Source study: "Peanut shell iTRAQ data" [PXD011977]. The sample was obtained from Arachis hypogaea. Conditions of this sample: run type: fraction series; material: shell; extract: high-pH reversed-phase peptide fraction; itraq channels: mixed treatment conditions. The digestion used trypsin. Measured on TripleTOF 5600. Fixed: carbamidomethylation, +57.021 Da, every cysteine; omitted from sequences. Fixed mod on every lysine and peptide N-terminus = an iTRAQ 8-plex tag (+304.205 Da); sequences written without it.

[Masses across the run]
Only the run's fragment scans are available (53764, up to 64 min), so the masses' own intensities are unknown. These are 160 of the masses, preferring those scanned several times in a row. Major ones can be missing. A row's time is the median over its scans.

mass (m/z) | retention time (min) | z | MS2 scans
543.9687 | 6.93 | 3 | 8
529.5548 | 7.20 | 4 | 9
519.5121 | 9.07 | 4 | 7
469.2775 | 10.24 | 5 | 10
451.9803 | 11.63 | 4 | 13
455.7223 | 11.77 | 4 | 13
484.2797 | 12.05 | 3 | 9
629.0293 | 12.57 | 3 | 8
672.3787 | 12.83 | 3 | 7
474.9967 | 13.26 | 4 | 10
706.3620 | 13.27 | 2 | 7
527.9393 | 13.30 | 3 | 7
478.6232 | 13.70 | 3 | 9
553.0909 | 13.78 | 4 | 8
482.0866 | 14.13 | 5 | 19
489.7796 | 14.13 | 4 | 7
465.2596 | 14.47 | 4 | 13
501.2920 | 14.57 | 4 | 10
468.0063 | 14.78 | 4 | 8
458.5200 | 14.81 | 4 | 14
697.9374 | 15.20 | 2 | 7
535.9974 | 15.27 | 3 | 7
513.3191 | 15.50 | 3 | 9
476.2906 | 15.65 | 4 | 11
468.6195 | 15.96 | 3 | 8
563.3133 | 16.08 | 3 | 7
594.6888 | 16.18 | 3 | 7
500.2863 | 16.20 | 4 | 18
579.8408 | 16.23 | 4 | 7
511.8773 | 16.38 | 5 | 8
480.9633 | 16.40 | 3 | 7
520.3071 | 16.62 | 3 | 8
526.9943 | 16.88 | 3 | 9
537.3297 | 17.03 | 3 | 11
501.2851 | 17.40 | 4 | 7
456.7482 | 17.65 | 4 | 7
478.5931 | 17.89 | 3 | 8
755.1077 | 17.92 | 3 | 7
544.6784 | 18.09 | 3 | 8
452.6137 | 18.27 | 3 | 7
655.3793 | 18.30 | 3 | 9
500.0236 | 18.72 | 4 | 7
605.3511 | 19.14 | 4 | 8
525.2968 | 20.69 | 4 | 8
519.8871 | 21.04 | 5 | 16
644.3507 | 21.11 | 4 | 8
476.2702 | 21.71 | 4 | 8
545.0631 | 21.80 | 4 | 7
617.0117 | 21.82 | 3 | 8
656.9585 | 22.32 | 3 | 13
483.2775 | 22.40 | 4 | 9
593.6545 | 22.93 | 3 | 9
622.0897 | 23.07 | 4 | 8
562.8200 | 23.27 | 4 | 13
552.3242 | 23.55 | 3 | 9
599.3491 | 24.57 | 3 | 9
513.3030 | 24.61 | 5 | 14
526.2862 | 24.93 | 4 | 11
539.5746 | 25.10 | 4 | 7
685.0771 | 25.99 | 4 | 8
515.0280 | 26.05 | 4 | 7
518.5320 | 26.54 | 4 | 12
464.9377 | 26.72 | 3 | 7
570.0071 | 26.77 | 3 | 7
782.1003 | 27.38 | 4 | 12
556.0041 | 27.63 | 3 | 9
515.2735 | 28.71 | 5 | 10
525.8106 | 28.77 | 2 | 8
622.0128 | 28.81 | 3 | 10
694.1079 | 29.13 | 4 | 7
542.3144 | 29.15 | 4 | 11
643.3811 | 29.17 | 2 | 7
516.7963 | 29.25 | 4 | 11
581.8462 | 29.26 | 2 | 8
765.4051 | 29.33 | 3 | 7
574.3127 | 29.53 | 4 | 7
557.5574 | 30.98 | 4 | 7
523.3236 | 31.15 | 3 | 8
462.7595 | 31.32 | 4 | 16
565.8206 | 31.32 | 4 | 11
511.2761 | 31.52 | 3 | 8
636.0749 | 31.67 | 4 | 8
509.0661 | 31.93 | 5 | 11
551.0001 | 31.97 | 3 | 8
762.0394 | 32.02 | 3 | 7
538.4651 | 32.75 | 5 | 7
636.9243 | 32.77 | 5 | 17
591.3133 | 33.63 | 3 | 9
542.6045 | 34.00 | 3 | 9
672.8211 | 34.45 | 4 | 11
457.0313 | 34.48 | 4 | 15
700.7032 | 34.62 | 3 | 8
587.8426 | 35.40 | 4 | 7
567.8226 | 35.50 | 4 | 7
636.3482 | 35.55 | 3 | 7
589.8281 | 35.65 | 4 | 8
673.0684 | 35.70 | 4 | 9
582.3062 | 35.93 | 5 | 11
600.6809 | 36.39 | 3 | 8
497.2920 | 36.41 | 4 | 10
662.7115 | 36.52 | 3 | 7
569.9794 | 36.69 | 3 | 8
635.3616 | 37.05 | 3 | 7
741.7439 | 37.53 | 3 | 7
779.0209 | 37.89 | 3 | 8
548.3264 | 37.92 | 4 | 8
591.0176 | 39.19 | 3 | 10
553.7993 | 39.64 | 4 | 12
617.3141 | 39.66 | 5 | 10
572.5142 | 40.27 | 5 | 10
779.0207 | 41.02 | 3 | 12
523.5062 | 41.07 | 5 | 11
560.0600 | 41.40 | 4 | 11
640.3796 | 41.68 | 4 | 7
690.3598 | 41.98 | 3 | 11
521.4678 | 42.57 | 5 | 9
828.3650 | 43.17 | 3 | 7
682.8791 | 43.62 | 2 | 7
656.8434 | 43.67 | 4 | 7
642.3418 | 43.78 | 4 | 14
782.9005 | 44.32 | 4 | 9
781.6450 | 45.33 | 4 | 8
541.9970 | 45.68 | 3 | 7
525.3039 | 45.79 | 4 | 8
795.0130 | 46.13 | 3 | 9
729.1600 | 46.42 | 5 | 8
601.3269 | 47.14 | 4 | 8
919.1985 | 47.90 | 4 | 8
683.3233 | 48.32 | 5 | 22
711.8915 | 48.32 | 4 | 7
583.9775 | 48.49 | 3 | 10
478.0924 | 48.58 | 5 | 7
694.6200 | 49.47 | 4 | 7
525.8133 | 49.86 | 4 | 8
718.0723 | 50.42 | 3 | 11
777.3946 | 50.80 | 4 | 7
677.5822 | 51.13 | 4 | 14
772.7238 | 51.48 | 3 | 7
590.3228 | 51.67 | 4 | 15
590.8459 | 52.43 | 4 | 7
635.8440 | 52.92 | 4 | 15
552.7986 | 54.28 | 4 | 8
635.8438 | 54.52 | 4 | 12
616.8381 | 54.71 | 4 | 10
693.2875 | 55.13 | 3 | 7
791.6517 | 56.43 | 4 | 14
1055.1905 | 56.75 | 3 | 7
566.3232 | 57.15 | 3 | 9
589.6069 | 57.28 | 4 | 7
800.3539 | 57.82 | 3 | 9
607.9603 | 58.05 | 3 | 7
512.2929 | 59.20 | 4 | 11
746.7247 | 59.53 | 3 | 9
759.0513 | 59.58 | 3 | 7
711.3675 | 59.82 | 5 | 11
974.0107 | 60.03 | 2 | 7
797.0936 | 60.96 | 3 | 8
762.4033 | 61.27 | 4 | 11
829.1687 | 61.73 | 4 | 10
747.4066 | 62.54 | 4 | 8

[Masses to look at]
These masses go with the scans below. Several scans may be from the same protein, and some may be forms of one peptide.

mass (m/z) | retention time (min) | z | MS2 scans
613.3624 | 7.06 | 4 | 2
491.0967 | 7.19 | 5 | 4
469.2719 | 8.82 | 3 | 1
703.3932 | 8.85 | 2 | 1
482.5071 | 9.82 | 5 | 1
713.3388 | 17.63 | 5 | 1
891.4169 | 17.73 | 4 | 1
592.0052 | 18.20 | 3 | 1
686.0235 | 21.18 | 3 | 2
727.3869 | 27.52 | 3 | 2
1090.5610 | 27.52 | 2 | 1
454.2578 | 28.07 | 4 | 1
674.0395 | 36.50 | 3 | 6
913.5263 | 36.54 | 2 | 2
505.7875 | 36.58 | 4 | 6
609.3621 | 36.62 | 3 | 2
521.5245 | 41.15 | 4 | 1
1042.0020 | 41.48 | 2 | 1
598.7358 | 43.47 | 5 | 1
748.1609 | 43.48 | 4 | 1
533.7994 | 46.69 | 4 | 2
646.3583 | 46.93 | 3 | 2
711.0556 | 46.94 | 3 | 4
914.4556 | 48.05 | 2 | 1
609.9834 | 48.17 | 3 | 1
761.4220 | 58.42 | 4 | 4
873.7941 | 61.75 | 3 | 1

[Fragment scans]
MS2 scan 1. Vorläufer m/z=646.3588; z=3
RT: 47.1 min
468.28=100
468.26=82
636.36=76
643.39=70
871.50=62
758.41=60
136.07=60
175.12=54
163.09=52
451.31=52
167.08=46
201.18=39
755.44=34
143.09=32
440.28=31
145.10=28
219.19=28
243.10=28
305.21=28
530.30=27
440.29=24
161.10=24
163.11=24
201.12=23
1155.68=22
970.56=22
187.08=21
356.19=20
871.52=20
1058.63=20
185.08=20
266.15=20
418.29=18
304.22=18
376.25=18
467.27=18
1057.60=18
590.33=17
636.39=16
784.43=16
Interpretation: YPAFPSVLDINQIR (confident)
Annotation:
175.12,y1+
530.30,y4+
643.39,y5+
758.41,y6+
871.50,y7+
970.56,y8+
1057.60,y9+
468.28,b1+
636.36,b3+
440.28,a1+
356.19,internal INQ
305.21,whole tag

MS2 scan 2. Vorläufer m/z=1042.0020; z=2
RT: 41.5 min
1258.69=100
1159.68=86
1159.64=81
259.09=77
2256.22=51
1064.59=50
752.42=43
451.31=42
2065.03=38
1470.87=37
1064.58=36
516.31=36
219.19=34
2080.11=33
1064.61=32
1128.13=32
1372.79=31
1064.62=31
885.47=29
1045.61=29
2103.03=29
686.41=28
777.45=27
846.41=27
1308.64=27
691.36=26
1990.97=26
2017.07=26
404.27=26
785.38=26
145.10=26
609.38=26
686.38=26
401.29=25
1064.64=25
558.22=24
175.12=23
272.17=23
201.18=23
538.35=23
Interpretation: VENQEGVMNFDDILR (probable)
Annotation:
175.12,y1+
401.29,y3+
516.31,y4+
1308.64,y11+

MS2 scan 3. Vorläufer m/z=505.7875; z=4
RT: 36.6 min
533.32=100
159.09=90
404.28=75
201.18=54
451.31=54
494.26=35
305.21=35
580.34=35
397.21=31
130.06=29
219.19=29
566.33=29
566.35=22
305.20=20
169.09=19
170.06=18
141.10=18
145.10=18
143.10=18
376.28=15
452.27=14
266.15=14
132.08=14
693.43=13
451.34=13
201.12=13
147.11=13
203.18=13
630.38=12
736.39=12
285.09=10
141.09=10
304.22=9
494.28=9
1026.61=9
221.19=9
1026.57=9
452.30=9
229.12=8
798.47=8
Interpretation: VEPPALDLEWDK (confident)
Annotation:
451.31,y1+
566.35,y2+
404.28,b1+
533.32,b2+
630.38,b3+
798.47,b5+
1026.57,b7+
376.28,a1+
397.21,internal PALD
494.26,internal PPALD
159.09,immonium W

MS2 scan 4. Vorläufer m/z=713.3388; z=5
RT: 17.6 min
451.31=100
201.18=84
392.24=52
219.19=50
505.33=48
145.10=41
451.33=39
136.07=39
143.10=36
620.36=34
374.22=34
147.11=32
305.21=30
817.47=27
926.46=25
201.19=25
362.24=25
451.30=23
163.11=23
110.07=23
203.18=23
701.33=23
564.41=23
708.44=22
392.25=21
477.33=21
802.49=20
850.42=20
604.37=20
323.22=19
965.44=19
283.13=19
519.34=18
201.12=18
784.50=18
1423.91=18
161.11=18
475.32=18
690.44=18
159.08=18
Interpretation: SIDDDDEDNEKPTNGEEDDLGSLK (probable)
Annotation:
451.31,y1+
564.41,y2+
392.24,b1+
505.33,b2+
620.36,b3+
850.42,b5+
965.44,b6+
690.44,y4-H2O+
477.33,a2+

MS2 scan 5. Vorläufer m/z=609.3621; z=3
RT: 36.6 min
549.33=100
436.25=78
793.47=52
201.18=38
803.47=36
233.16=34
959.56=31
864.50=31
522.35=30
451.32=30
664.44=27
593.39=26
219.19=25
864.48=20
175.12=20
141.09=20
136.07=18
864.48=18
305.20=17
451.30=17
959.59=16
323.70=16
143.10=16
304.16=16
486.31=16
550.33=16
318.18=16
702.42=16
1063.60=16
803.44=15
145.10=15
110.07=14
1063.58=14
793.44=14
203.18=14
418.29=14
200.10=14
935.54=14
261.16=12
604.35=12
Interpretation: MLPFAAQVAAAK (confident)
Annotation:
451.32,y1+
522.35,y2+
593.39,y3+
664.44,y4+
436.25,b1+
549.33,b2+
793.47,b4+
864.50,b5+
935.54,b6+
1063.58,b7+

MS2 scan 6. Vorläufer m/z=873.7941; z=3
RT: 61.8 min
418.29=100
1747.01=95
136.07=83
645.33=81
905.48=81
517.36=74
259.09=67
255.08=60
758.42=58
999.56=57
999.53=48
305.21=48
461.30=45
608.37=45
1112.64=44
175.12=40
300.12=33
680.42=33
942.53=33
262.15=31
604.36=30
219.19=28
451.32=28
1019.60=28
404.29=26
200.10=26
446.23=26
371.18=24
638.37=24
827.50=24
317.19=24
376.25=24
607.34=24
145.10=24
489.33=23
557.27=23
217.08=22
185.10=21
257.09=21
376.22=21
Interpretation: LVYFDGLTTDTALFIAQEAAR (confident)
Annotation:
175.12,y1+
317.19,y3+
446.23,y4+
645.33,y6+
758.42,y7+
905.48,y8+
418.29,b1+
517.36,b2+
680.42,b3+
827.50,b4+
942.53,b5+
999.56,b6+
1112.64,b7+
557.27,y5-NH3+

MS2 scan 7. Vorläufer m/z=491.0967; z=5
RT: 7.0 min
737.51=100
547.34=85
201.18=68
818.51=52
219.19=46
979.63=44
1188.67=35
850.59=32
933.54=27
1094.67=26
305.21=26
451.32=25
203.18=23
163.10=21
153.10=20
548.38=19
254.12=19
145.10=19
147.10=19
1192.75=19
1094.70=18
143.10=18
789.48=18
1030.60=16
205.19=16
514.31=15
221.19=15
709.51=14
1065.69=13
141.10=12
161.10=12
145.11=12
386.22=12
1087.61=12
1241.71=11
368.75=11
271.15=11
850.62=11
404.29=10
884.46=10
Interpretation: KIENVATGPN(deam)NRPK (probable)
Annotation:
451.32,y1+
548.38,y2+
818.51,y4+
933.54,y5+
1030.60,y6+
1087.61,y7+
1188.67,y8+
737.51,b1+
850.59,b2+
979.63,b3+
547.34,b4++
1192.75,b5+
1241.71,y9-H2O+
709.51,a1+
271.15,internal NR
305.21,whole tag

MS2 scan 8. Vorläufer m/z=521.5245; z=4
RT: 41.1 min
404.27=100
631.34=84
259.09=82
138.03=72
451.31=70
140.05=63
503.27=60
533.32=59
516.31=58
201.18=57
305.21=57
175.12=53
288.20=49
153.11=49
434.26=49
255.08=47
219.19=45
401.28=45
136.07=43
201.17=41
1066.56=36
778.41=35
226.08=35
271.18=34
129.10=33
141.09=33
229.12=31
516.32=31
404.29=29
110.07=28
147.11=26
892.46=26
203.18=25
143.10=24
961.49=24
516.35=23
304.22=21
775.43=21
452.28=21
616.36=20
The same neutral mass as scan 2, in a different charge state and at about the same time. Recurring here: scan 2's y1+, y3+ and y4+.
Interpretation: VENQEGVMNFDDILR (confident)
Annotation:
175.12,y1+
288.20,y2+
401.28,y3+
516.31,y4+
631.34,y5+
778.41,y6+
892.46,y7+
404.27,b1+
533.32,b2+
775.43,b4+
961.49,b6+
271.18,y2-NH3+

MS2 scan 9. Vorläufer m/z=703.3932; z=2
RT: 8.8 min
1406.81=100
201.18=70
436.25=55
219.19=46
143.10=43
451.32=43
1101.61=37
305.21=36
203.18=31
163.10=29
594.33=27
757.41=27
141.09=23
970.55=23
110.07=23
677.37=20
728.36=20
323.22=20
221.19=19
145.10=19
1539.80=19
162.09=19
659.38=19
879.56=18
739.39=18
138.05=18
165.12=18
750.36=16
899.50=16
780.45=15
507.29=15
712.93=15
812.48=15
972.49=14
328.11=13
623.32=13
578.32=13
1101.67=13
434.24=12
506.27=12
Interpretation: MASYPTK (probable)
Annotation:
451.32,y1+
812.48,y4+
899.50,y5+
970.55,y6+
436.25,b1+
507.29,b2+
594.33,b3+
739.39,b4-H2O+
305.21,whole tag

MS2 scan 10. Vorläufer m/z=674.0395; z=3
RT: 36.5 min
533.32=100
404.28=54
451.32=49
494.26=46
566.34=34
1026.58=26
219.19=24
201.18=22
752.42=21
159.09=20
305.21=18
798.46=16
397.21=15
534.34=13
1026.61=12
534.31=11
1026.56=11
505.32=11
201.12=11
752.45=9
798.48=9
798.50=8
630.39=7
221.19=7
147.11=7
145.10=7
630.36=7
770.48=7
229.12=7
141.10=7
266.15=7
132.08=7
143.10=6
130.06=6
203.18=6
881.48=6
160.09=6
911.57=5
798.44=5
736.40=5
Same neutral mass as scan 3, in a different charge state and at about the same time. The peaks in common include scan 3's b1+, b2+, b5+, b7+, y1+ and y2+.
Interpretation: VEPPALDLEWDK (confident)
Annotation:
451.32,y1+
566.34,y2+
752.42,y3+
881.48,y4+
404.28,b1+
533.32,b2+
798.46,b5+
911.57,b6+
1026.58,b7+
505.32,a2+
201.12,internal LD-CO
229.12,internal LD
266.15,internal PPA
397.21,internal PALD
494.26,internal PPALD

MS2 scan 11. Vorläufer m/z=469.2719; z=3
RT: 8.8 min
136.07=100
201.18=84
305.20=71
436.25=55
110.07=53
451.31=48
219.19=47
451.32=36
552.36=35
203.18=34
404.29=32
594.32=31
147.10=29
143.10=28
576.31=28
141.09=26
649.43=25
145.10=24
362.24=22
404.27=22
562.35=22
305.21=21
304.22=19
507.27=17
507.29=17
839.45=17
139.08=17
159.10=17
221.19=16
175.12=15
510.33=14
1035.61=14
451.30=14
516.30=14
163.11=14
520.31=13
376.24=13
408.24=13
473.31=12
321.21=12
The same neutral mass as scan 9, at another charge and at about the same time. Recurring here: scan 9's b1+, b2+, b3+ and y1+.
Interpretation: MASYPTK (confident)
Annotation:
451.32,y1+
552.36,y2+
649.43,y3+
436.25,b1+
507.29,b2+
594.32,b3+
576.31,b3-H2O+
136.07,immonium Y
305.21,whole tag

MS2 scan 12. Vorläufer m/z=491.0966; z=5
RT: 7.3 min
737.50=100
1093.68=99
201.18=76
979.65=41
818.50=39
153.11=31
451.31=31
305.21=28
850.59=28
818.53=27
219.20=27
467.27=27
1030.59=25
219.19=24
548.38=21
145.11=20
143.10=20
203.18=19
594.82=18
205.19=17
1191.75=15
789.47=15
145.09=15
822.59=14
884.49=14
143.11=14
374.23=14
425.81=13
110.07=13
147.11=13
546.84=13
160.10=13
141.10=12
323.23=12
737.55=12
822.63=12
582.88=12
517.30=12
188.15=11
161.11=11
Same precursor as scan 7 and at about the same time. Recurring here: that scan's b1+, b2+, y1+, y2+, y4+ and y6+.
Interpretation: KIENVATGPN(deam)NRPK (likely) or KIENVATGPNN(deam)RPK (unlikely) or KIENVATGPNNRPK as its M+1 isotope (unlikely)
Annotation, assuming the first:
451.31,y1+
548.38,y2+
818.53,y4+
467.27,y5++
1030.59,y6+
594.82,y8++
737.50,b1+
850.59,b2+
979.65,b3+
1093.68,b4+
822.59,a2+
305.21,whole tag

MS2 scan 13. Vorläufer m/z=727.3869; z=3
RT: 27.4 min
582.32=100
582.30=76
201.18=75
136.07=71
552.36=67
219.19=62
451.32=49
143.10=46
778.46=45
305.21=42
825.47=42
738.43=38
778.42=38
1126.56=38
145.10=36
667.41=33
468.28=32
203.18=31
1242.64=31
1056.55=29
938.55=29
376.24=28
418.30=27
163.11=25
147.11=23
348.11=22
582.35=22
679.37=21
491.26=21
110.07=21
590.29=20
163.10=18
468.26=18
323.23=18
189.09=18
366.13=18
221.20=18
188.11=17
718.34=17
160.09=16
Interpretation: YNPVYDSVISADTK (confident)
Annotation:
451.32,y1+
552.36,y2+
738.43,y4+
825.47,y5+
938.55,y6+
468.28,b1+
582.32,b2+
679.37,b3+
1242.64,b8+
366.13,internal YDS
136.07,immonium Y

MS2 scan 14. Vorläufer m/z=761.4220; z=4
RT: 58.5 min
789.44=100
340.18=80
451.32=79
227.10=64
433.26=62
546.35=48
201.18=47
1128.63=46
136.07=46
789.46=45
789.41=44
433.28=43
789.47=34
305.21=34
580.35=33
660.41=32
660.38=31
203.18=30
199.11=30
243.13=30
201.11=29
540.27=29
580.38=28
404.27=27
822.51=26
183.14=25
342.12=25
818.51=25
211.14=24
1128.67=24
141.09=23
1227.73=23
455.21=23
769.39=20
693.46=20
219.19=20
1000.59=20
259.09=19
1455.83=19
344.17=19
Interpretation: QLNEPLEVIDPEIAEIIELEK (probable)
Annotation:
451.32,y1+
693.46,y3+
433.26,b1+
546.35,b2+
660.41,b3+
789.44,b4+
1128.63,b7+
1455.83,b10+
580.35,y7-H2O++

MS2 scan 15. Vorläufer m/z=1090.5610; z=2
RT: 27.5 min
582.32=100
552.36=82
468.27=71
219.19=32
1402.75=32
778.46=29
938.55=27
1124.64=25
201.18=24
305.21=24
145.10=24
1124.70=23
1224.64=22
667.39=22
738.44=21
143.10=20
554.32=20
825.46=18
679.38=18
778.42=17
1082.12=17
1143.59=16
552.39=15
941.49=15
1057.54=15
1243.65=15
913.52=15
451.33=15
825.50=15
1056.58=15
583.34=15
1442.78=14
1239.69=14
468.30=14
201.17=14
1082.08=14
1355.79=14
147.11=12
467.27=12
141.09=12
Same neutral mass as scan 13, at another charge and at about the same time. The peaks in common include that scan's b1+, b2+, b3+, y2+, y4+, y5+ and y6+.
Interpretation: YNPVYDSVISADTK (confident)
Annotation:
552.36,y2+
667.39,y3+
738.44,y4+
825.46,y5+
938.55,y6+
1124.64,y8+
1239.69,y9+
1402.75,y10+
468.27,b1+
582.32,b2+
679.38,b3+
941.49,b5+
1224.64,b8-H2O+
554.32,a2+
1082.08,parent-NH3++

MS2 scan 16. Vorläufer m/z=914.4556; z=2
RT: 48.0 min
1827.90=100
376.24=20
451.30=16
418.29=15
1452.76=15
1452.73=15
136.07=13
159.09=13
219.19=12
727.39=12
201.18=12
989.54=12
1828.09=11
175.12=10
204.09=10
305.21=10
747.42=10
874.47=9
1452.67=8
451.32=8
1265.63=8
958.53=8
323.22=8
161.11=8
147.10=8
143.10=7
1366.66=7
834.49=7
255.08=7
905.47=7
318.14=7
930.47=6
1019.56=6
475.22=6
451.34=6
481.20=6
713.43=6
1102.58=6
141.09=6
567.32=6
Interpretation: ASTYFSYLSESLR (probable)
Annotation:
1452.73,y12+
376.24,b1+
727.39,b4+
874.47,b5+
905.47,parent-H2O++
305.21,whole tag

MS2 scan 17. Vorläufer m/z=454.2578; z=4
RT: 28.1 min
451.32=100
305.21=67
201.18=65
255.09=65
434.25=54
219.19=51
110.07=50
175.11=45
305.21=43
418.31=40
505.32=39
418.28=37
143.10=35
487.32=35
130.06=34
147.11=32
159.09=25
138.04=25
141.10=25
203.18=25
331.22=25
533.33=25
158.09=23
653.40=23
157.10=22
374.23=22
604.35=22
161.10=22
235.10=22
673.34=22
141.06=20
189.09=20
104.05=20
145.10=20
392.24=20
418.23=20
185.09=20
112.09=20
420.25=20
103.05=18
Interpretation: ISPTEITDAMK (unlikely)
Annotation:
451.32,y1+
653.40,y3+
505.32,b2+
487.32,b2-H2O+
104.05,immonium M

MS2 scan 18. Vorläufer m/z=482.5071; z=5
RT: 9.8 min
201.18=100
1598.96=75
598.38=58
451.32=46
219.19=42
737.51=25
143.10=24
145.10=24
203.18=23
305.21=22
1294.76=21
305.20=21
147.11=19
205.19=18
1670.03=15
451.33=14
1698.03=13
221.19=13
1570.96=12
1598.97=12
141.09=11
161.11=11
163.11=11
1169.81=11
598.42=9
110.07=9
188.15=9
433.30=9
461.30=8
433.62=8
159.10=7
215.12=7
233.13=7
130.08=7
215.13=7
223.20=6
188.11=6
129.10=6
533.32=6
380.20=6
Interpretation: KKEEGNVLFK (confident)
Annotation:
451.32,y1+
598.38,y2+
737.51,b1+
1169.81,b2+
433.62,b3+++
1598.97,b6+
1698.03,b7+
1570.96,a6+
1670.03,a7+

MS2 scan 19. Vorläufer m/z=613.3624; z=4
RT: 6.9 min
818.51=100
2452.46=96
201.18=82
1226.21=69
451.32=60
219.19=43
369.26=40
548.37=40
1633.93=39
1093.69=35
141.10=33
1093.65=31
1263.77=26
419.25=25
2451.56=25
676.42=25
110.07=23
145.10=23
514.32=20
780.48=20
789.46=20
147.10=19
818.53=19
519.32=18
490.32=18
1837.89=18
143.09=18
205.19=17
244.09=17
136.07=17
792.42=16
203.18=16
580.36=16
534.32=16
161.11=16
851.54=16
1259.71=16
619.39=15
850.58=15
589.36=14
Relative to scan 7, this peptide measures about 1.03 Da lighter. Shared peaks include scan 7's b2+, y1+, y2+ and y4+.
Interpretation: KIENVATGPNNRPK (confident)
Annotation:
451.32,y1+
548.37,y2+
818.51,y4+
369.26,b1++
850.58,b2+
490.32,b3++
1093.69,b4+
1263.77,b6+
792.42,y12-NH3++

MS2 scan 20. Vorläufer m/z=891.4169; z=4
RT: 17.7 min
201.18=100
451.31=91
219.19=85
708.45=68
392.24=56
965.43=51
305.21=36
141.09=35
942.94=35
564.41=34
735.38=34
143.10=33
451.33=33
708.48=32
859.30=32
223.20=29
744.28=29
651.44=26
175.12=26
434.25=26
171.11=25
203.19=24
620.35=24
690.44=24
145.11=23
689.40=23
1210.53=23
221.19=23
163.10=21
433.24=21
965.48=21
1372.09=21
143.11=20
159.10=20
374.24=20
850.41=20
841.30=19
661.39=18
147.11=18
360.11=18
The same neutral mass as scan 4, at another charge and at about the same time. The peaks in common include that scan's b1+, b3+, b5+, b6+, y1+ and y2+.
Interpretation: SIDDDDEDNEKPTNGEEDDLGSLK (probable)
Annotation:
451.31,y1+
564.41,y2+
651.44,y3+
708.45,y4+
392.24,b1+
620.35,b3+
735.38,b4+
850.41,b5+
965.43,b6+
942.94,b11++
690.44,y4-H2O+

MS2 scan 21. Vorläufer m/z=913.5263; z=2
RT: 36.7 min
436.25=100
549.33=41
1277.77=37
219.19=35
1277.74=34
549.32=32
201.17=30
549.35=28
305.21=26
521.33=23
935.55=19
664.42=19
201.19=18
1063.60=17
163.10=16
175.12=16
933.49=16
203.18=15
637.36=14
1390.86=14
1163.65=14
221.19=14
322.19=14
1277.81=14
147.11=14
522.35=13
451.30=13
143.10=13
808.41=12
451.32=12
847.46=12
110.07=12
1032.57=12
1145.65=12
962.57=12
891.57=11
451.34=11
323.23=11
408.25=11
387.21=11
Same neutral mass as scan 5, in a different charge state and at about the same time. The peaks in common include scan 5's b1+, b2+, b6+, b7+, y1+ and y2+.
Interpretation: MLPFAAQVAAAK (confident)
Annotation:
451.32,y1+
522.35,y2+
664.42,y4+
891.57,y6+
1277.74,y10+
1390.86,y11+
436.25,b1+
549.33,b2+
935.55,b6+
1063.60,b7+
1163.65,y9-NH3+
1145.65,b8-NH3+
305.21,whole tag

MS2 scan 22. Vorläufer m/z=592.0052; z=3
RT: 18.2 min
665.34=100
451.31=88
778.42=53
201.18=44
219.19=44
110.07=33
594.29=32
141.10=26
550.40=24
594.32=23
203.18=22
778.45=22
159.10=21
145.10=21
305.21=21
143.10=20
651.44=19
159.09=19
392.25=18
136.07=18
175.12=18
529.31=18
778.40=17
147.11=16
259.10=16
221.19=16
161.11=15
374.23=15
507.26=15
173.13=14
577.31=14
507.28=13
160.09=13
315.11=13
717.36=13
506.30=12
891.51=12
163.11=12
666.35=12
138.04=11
Interpretation: SDSALLCATVK as its M+1 isotope (confident)
Annotation:
451.31,y1+
550.40,y2+
651.44,y3+
392.25,b1+
507.28,b2+
594.29,b3+
665.34,b4+
778.42,b5+
891.51,b6+

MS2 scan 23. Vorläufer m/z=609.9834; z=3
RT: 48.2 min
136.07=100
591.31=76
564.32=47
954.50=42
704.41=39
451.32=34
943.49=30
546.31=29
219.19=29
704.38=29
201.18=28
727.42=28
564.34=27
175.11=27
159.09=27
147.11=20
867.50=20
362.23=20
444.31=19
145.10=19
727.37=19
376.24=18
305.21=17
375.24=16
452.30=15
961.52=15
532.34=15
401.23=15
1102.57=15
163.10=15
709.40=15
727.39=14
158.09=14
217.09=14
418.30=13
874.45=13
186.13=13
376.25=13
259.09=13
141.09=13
The same neutral mass as scan 16, at another charge and at about the same time. Shared peaks include that scan's b1+, b4+ and b5+.
Interpretation: ASTYFSYLSESLR (confident)
Annotation:
375.24,y3+
591.31,y5+
704.38,y6+
954.50,y8+
376.25,b1+
564.32,b3+
727.39,b4+
874.45,b5+
546.31,b3-H2O+
943.49,b6-H2O+

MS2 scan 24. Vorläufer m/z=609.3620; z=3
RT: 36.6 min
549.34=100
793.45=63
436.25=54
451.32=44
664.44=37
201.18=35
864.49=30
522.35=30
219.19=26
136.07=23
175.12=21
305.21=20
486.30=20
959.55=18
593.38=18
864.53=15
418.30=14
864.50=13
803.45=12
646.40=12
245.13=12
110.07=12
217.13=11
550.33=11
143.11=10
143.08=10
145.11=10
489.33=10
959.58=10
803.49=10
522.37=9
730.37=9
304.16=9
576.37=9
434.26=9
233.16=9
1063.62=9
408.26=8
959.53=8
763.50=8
The same precursor as scan 5 and at about the same time. The peaks in common include that scan's b1+, b2+, b4+, b5+, y1+, y2+, y3+ and y4+.
Interpretation: MLPFAAQVAAAK (confident)
Annotation:
451.32,y1+
522.35,y2+
593.38,y3+
664.44,y4+
763.50,y5+
436.25,b1+
549.34,b2+
646.40,b3+
793.45,b4+
864.49,b5+
576.37,y3-NH3+
408.26,a1+
217.13,internal PF-CO
245.13,internal PF

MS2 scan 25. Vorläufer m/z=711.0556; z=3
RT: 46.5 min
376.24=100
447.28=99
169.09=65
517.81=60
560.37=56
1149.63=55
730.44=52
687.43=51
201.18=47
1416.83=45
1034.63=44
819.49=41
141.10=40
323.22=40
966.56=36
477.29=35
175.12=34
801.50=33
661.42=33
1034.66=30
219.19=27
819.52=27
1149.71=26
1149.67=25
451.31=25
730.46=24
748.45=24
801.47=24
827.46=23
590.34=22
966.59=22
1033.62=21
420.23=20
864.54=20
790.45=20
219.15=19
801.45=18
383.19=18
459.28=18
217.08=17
Interpretation: ATPLPMSPLESLASSAVR (probable)
Annotation:
175.12,y1+
590.34,y6+
790.45,y8+
376.24,b1+
477.29,b2+
687.43,b4+
459.28,b2-H2O+

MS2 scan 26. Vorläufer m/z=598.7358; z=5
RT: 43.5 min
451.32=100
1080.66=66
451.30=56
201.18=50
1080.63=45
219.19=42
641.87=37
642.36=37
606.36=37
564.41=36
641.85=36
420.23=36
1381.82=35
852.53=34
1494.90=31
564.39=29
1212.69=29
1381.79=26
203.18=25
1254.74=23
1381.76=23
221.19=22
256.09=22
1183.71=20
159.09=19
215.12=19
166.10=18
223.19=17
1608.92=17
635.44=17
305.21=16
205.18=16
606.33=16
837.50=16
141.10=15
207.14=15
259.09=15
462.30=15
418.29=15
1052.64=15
Interpretation: DKVEMAVLNSAGSELDSAIK (confident)
Annotation:
451.32,y1+
564.41,y2+
635.44,y3+
837.50,y5+
1381.76,y11+
420.23,b1+
852.53,b2+
1080.66,b4+
606.36,b5++
641.87,b6++
1381.79,b7+
1494.90,b8+
1608.92,b9+

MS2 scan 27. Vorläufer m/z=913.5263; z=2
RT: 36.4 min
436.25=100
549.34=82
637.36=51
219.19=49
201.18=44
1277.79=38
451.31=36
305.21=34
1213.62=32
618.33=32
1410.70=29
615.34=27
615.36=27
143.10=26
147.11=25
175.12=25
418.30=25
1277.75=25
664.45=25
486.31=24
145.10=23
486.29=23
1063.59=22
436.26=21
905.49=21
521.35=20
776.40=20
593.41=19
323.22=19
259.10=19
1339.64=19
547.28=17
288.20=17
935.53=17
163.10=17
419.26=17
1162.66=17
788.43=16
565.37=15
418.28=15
Same precursor as scan 21 and at about the same time. Recurring here: that scan's b1+, b2+, b6+, b7+, y1+ and y10+.
Interpretation: MLPFAAQVAAAK (confident)
Annotation:
451.31,y1+
1277.75,y10+
436.25,b1+
549.34,b2+
935.53,b6+
1063.59,b7+
1162.66,b8+

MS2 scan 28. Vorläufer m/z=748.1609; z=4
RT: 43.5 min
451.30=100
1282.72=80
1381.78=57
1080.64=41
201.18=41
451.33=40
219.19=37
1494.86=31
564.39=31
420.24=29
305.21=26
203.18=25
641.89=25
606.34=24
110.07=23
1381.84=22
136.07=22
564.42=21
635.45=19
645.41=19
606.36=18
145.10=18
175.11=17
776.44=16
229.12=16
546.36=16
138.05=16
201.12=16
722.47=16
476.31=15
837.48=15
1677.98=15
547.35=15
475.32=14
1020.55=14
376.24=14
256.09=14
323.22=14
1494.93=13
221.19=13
Same neutral mass as scan 26, in a different charge state and at about the same time. The peaks in common include that scan's b1+, b4+, b7+, y2+ and y3+.
Interpretation: DKVEMAVLNSAGSELDSAIK (confident)
Annotation:
564.39,y2+
635.45,y3+
722.47,y4+
420.24,b1+
476.31,b3++
1080.64,b4+
606.34,b5++
1282.72,b6+
1381.78,b7+
1494.86,b8+
1020.55,b14++
1677.98,b10-H2O+

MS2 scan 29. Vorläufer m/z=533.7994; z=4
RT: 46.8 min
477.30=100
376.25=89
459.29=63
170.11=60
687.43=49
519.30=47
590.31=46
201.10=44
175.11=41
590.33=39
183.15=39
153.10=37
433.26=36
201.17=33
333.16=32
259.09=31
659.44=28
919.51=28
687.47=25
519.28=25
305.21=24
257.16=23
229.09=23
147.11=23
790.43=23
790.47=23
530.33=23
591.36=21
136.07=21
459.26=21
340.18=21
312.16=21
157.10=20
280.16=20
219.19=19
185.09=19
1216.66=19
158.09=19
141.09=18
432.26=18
Interpretation: ATPLPMSPLESLASSAVR as its M+1 isotope (probable)
Annotation:
432.26,y4+
519.30,y5+
590.33,y6+
790.43,y8+
1216.66,y12+
376.25,b1+
477.30,b2+
687.43,b4+
257.16,y2-NH3+
459.29,b2-H2O+
659.44,a4+

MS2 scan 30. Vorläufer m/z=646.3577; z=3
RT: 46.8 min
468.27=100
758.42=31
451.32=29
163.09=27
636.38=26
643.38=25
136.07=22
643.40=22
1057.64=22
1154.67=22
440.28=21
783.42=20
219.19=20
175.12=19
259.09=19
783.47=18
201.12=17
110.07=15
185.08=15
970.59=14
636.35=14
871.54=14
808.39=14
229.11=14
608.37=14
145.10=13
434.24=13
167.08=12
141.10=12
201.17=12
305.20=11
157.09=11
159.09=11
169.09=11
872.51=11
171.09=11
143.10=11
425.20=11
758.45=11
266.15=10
Same precursor as scan 1 and at about the same time. The peaks in common include that scan's b1+, b3+, y1+, y5+ and y6+.
Interpretation: YPAFPSVLDINQIR (confident)
Annotation:
175.12,y1+
643.38,y5+
758.42,y6+
970.59,y8+
1154.67,y10+
468.27,b1+
636.38,b3+
783.42,b4+
440.28,a1+
608.37,a3+

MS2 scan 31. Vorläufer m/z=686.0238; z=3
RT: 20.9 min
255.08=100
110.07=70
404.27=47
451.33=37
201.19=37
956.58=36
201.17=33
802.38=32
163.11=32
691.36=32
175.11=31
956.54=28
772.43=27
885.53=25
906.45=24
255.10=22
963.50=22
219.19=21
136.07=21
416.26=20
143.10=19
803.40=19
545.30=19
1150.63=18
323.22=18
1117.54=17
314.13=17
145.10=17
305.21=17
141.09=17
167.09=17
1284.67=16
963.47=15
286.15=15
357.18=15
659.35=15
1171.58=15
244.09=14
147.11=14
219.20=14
Interpretation: VGDDSQGHAILNELQR (confident)
Annotation:
416.26,y3+
545.30,y4+
659.35,y5+
772.43,y6+
885.53,y7+
956.54,y8+
1150.63,y10+
404.27,b1+
691.36,b4+
906.45,b6+
963.47,b7+
1171.58,b9+
1284.67,b10+
286.15,y2-NH3+
357.18,internal LNE
110.07,immonium H
305.21,whole tag

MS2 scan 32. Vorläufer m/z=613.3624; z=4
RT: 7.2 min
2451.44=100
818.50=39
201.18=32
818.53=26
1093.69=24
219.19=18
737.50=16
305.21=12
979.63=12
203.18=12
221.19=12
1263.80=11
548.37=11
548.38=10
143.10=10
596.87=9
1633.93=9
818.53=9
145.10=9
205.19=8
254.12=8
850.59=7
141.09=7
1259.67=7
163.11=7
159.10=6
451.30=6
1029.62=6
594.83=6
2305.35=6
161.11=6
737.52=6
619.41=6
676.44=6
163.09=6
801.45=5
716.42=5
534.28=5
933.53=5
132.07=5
The same precursor as scan 19 and at about the same time. Shared peaks include that scan's b2+, b4+, y2+ and y4+.
Interpretation: KIENVATGPNNRPK (confident)
Annotation:
548.37,y2+
818.53,y4+
1029.62,y6+
737.52,b1+
850.59,b2+
979.63,b3+
1093.69,b4+
596.87,b5++
1263.80,b6+
305.21,whole tag

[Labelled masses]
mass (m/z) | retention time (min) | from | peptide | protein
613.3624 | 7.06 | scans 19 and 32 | KIENVATGPNNRPK | peptidylprolyl isomerase (A0A444XZ95)
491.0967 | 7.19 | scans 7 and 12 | KIENVATGPN(deam)NRPK | peptidylprolyl isomerase (A0A444XZ95)
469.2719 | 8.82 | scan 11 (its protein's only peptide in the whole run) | MASYPTK | Cysteine proteinase (A0A444WYX4) (rests on one peptide)
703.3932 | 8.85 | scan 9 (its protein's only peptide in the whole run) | MASYPTK | Cysteine proteinase (A0A444WYX4) (rests on one peptide)
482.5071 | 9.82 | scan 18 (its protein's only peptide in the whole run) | KKEEGNVLFK | peptidylprolyl isomerase (A0A445DGU8) (rests on one peptide)
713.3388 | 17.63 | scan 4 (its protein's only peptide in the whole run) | SIDDDDEDNEKPTNGEEDDLGSLK | Formamidopyrimidine-DNA glycosylase catalytic domain-containing protein (A0A445CIM6) (rests on one peptide)
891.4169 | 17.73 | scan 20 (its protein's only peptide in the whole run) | SIDDDDEDNEKPTNGEEDDLGSLK | Formamidopyrimidine-DNA glycosylase catalytic domain-containing protein (A0A445CIM6) (rests on one peptide)
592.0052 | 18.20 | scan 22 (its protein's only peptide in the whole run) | SDSALLCATVK as its M+1 isotope | Cysteine proteinase (A0A444WYX4) (rests on one peptide)
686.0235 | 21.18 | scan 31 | VGDDSQGHAILNELQR | Carbohydrate kinase PfkB domain-containing protein (A0A445CPX0)
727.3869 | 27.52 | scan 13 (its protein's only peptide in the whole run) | YNPVYDSVISADTK | peptidylprolyl isomerase (A0A445EUW6) (rests on one peptide)
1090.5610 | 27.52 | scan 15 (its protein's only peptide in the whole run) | YNPVYDSVISADTK | peptidylprolyl isomerase (A0A445EUW6) (rests on one peptide)
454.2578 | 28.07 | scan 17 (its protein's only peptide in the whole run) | ISPTEITDAMK (only a guess) | Pectinesterase (A0A445B196), if the peptide is right (rests on one peptide)
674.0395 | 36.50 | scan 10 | VEPPALDLEWDK | Uncharacterized protein (A0A444YKS3)
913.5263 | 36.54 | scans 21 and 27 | MLPFAAQVAAAK | Carbohydrate kinase PfkB domain-containing protein (A0A445CPX0)
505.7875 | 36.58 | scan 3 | VEPPALDLEWDK | Uncharacterized protein (A0A444YKS3)
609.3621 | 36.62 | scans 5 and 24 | MLPFAAQVAAAK | Carbohydrate kinase PfkB domain-containing protein (A0A445CPX0)
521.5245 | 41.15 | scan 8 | VENQEGVMNFDDILR | Pyruvate kinase (A0A445D3V5)
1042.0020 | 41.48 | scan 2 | VENQEGVMNFDDILR | Pyruvate kinase (A0A445D3V5)
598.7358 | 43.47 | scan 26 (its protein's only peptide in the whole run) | DKVEMAVLNSAGSELDSAIK | UBA domain-containing protein (A0A444ZRV1) (rests on one peptide)
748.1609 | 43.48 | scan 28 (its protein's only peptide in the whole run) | DKVEMAVLNSAGSELDSAIK | UBA domain-containing protein (A0A444ZRV1) (rests on one peptide)
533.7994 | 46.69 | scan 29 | ATPLPMSPLESLASSAVR as its M+1 isotope | Pyruvate kinase (A0A445D3V5)
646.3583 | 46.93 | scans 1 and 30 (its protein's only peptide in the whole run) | YPAFPSVLDINQIR | 3-hydroxyacyl-[acyl-carrier-protein] dehydratase (A0A445DMN9) (rests on one peptide)
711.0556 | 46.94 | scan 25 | ATPLPMSPLESLASSAVR | Pyruvate kinase (A0A445D3V5)
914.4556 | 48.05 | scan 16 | ASTYFSYLSESLR | peptidylprolyl isomerase (A0A444XZ95)
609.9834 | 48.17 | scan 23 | ASTYFSYLSESLR | peptidylprolyl isomerase (A0A444XZ95)
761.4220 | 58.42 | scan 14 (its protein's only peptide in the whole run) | QLNEPLEVIDPEIAEIIELEK | a variant or close relative of Serine hydroxymethyltransferase (A0A445DQ57) (rests on one peptide)
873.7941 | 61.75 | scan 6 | LVYFDGLTTDTALFIAQEAAR | Carbohydrate kinase PfkB domain-containing protein (A0A445CPX0)

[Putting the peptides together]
- Scans 2, 8, 25 and 29: 2 peptides of Pyruvate kinase (Ahy_A05g023588, A0A445D3V5). These scans cover residues 241-255 and 371-388 of its 510 residues.
- Scans 5, 6, 21, 24, 27 and 31: 3 peptides of Carbohydrate kinase PfkB domain-containing protein (Ahy_A06g027821, A0A445CPX0). These scans cover residues 527-542, 602-622 and 788-799 of its 822 residues.
- Scans 7, 12, 16, 19, 23 and 32: 2 peptides of peptidylprolyl isomerase (Ahy_B08g089978, A0A444XZ95). These scans cover residues 734-746 and 1157-1170 of its 1207 residues.
- Scans 9, 11 and 22: 2 peptides of Cysteine proteinase (Ahy_B10g101187, A0A444WYX4). These scans cover residues 280-290 and 375-381 of its 518 residues.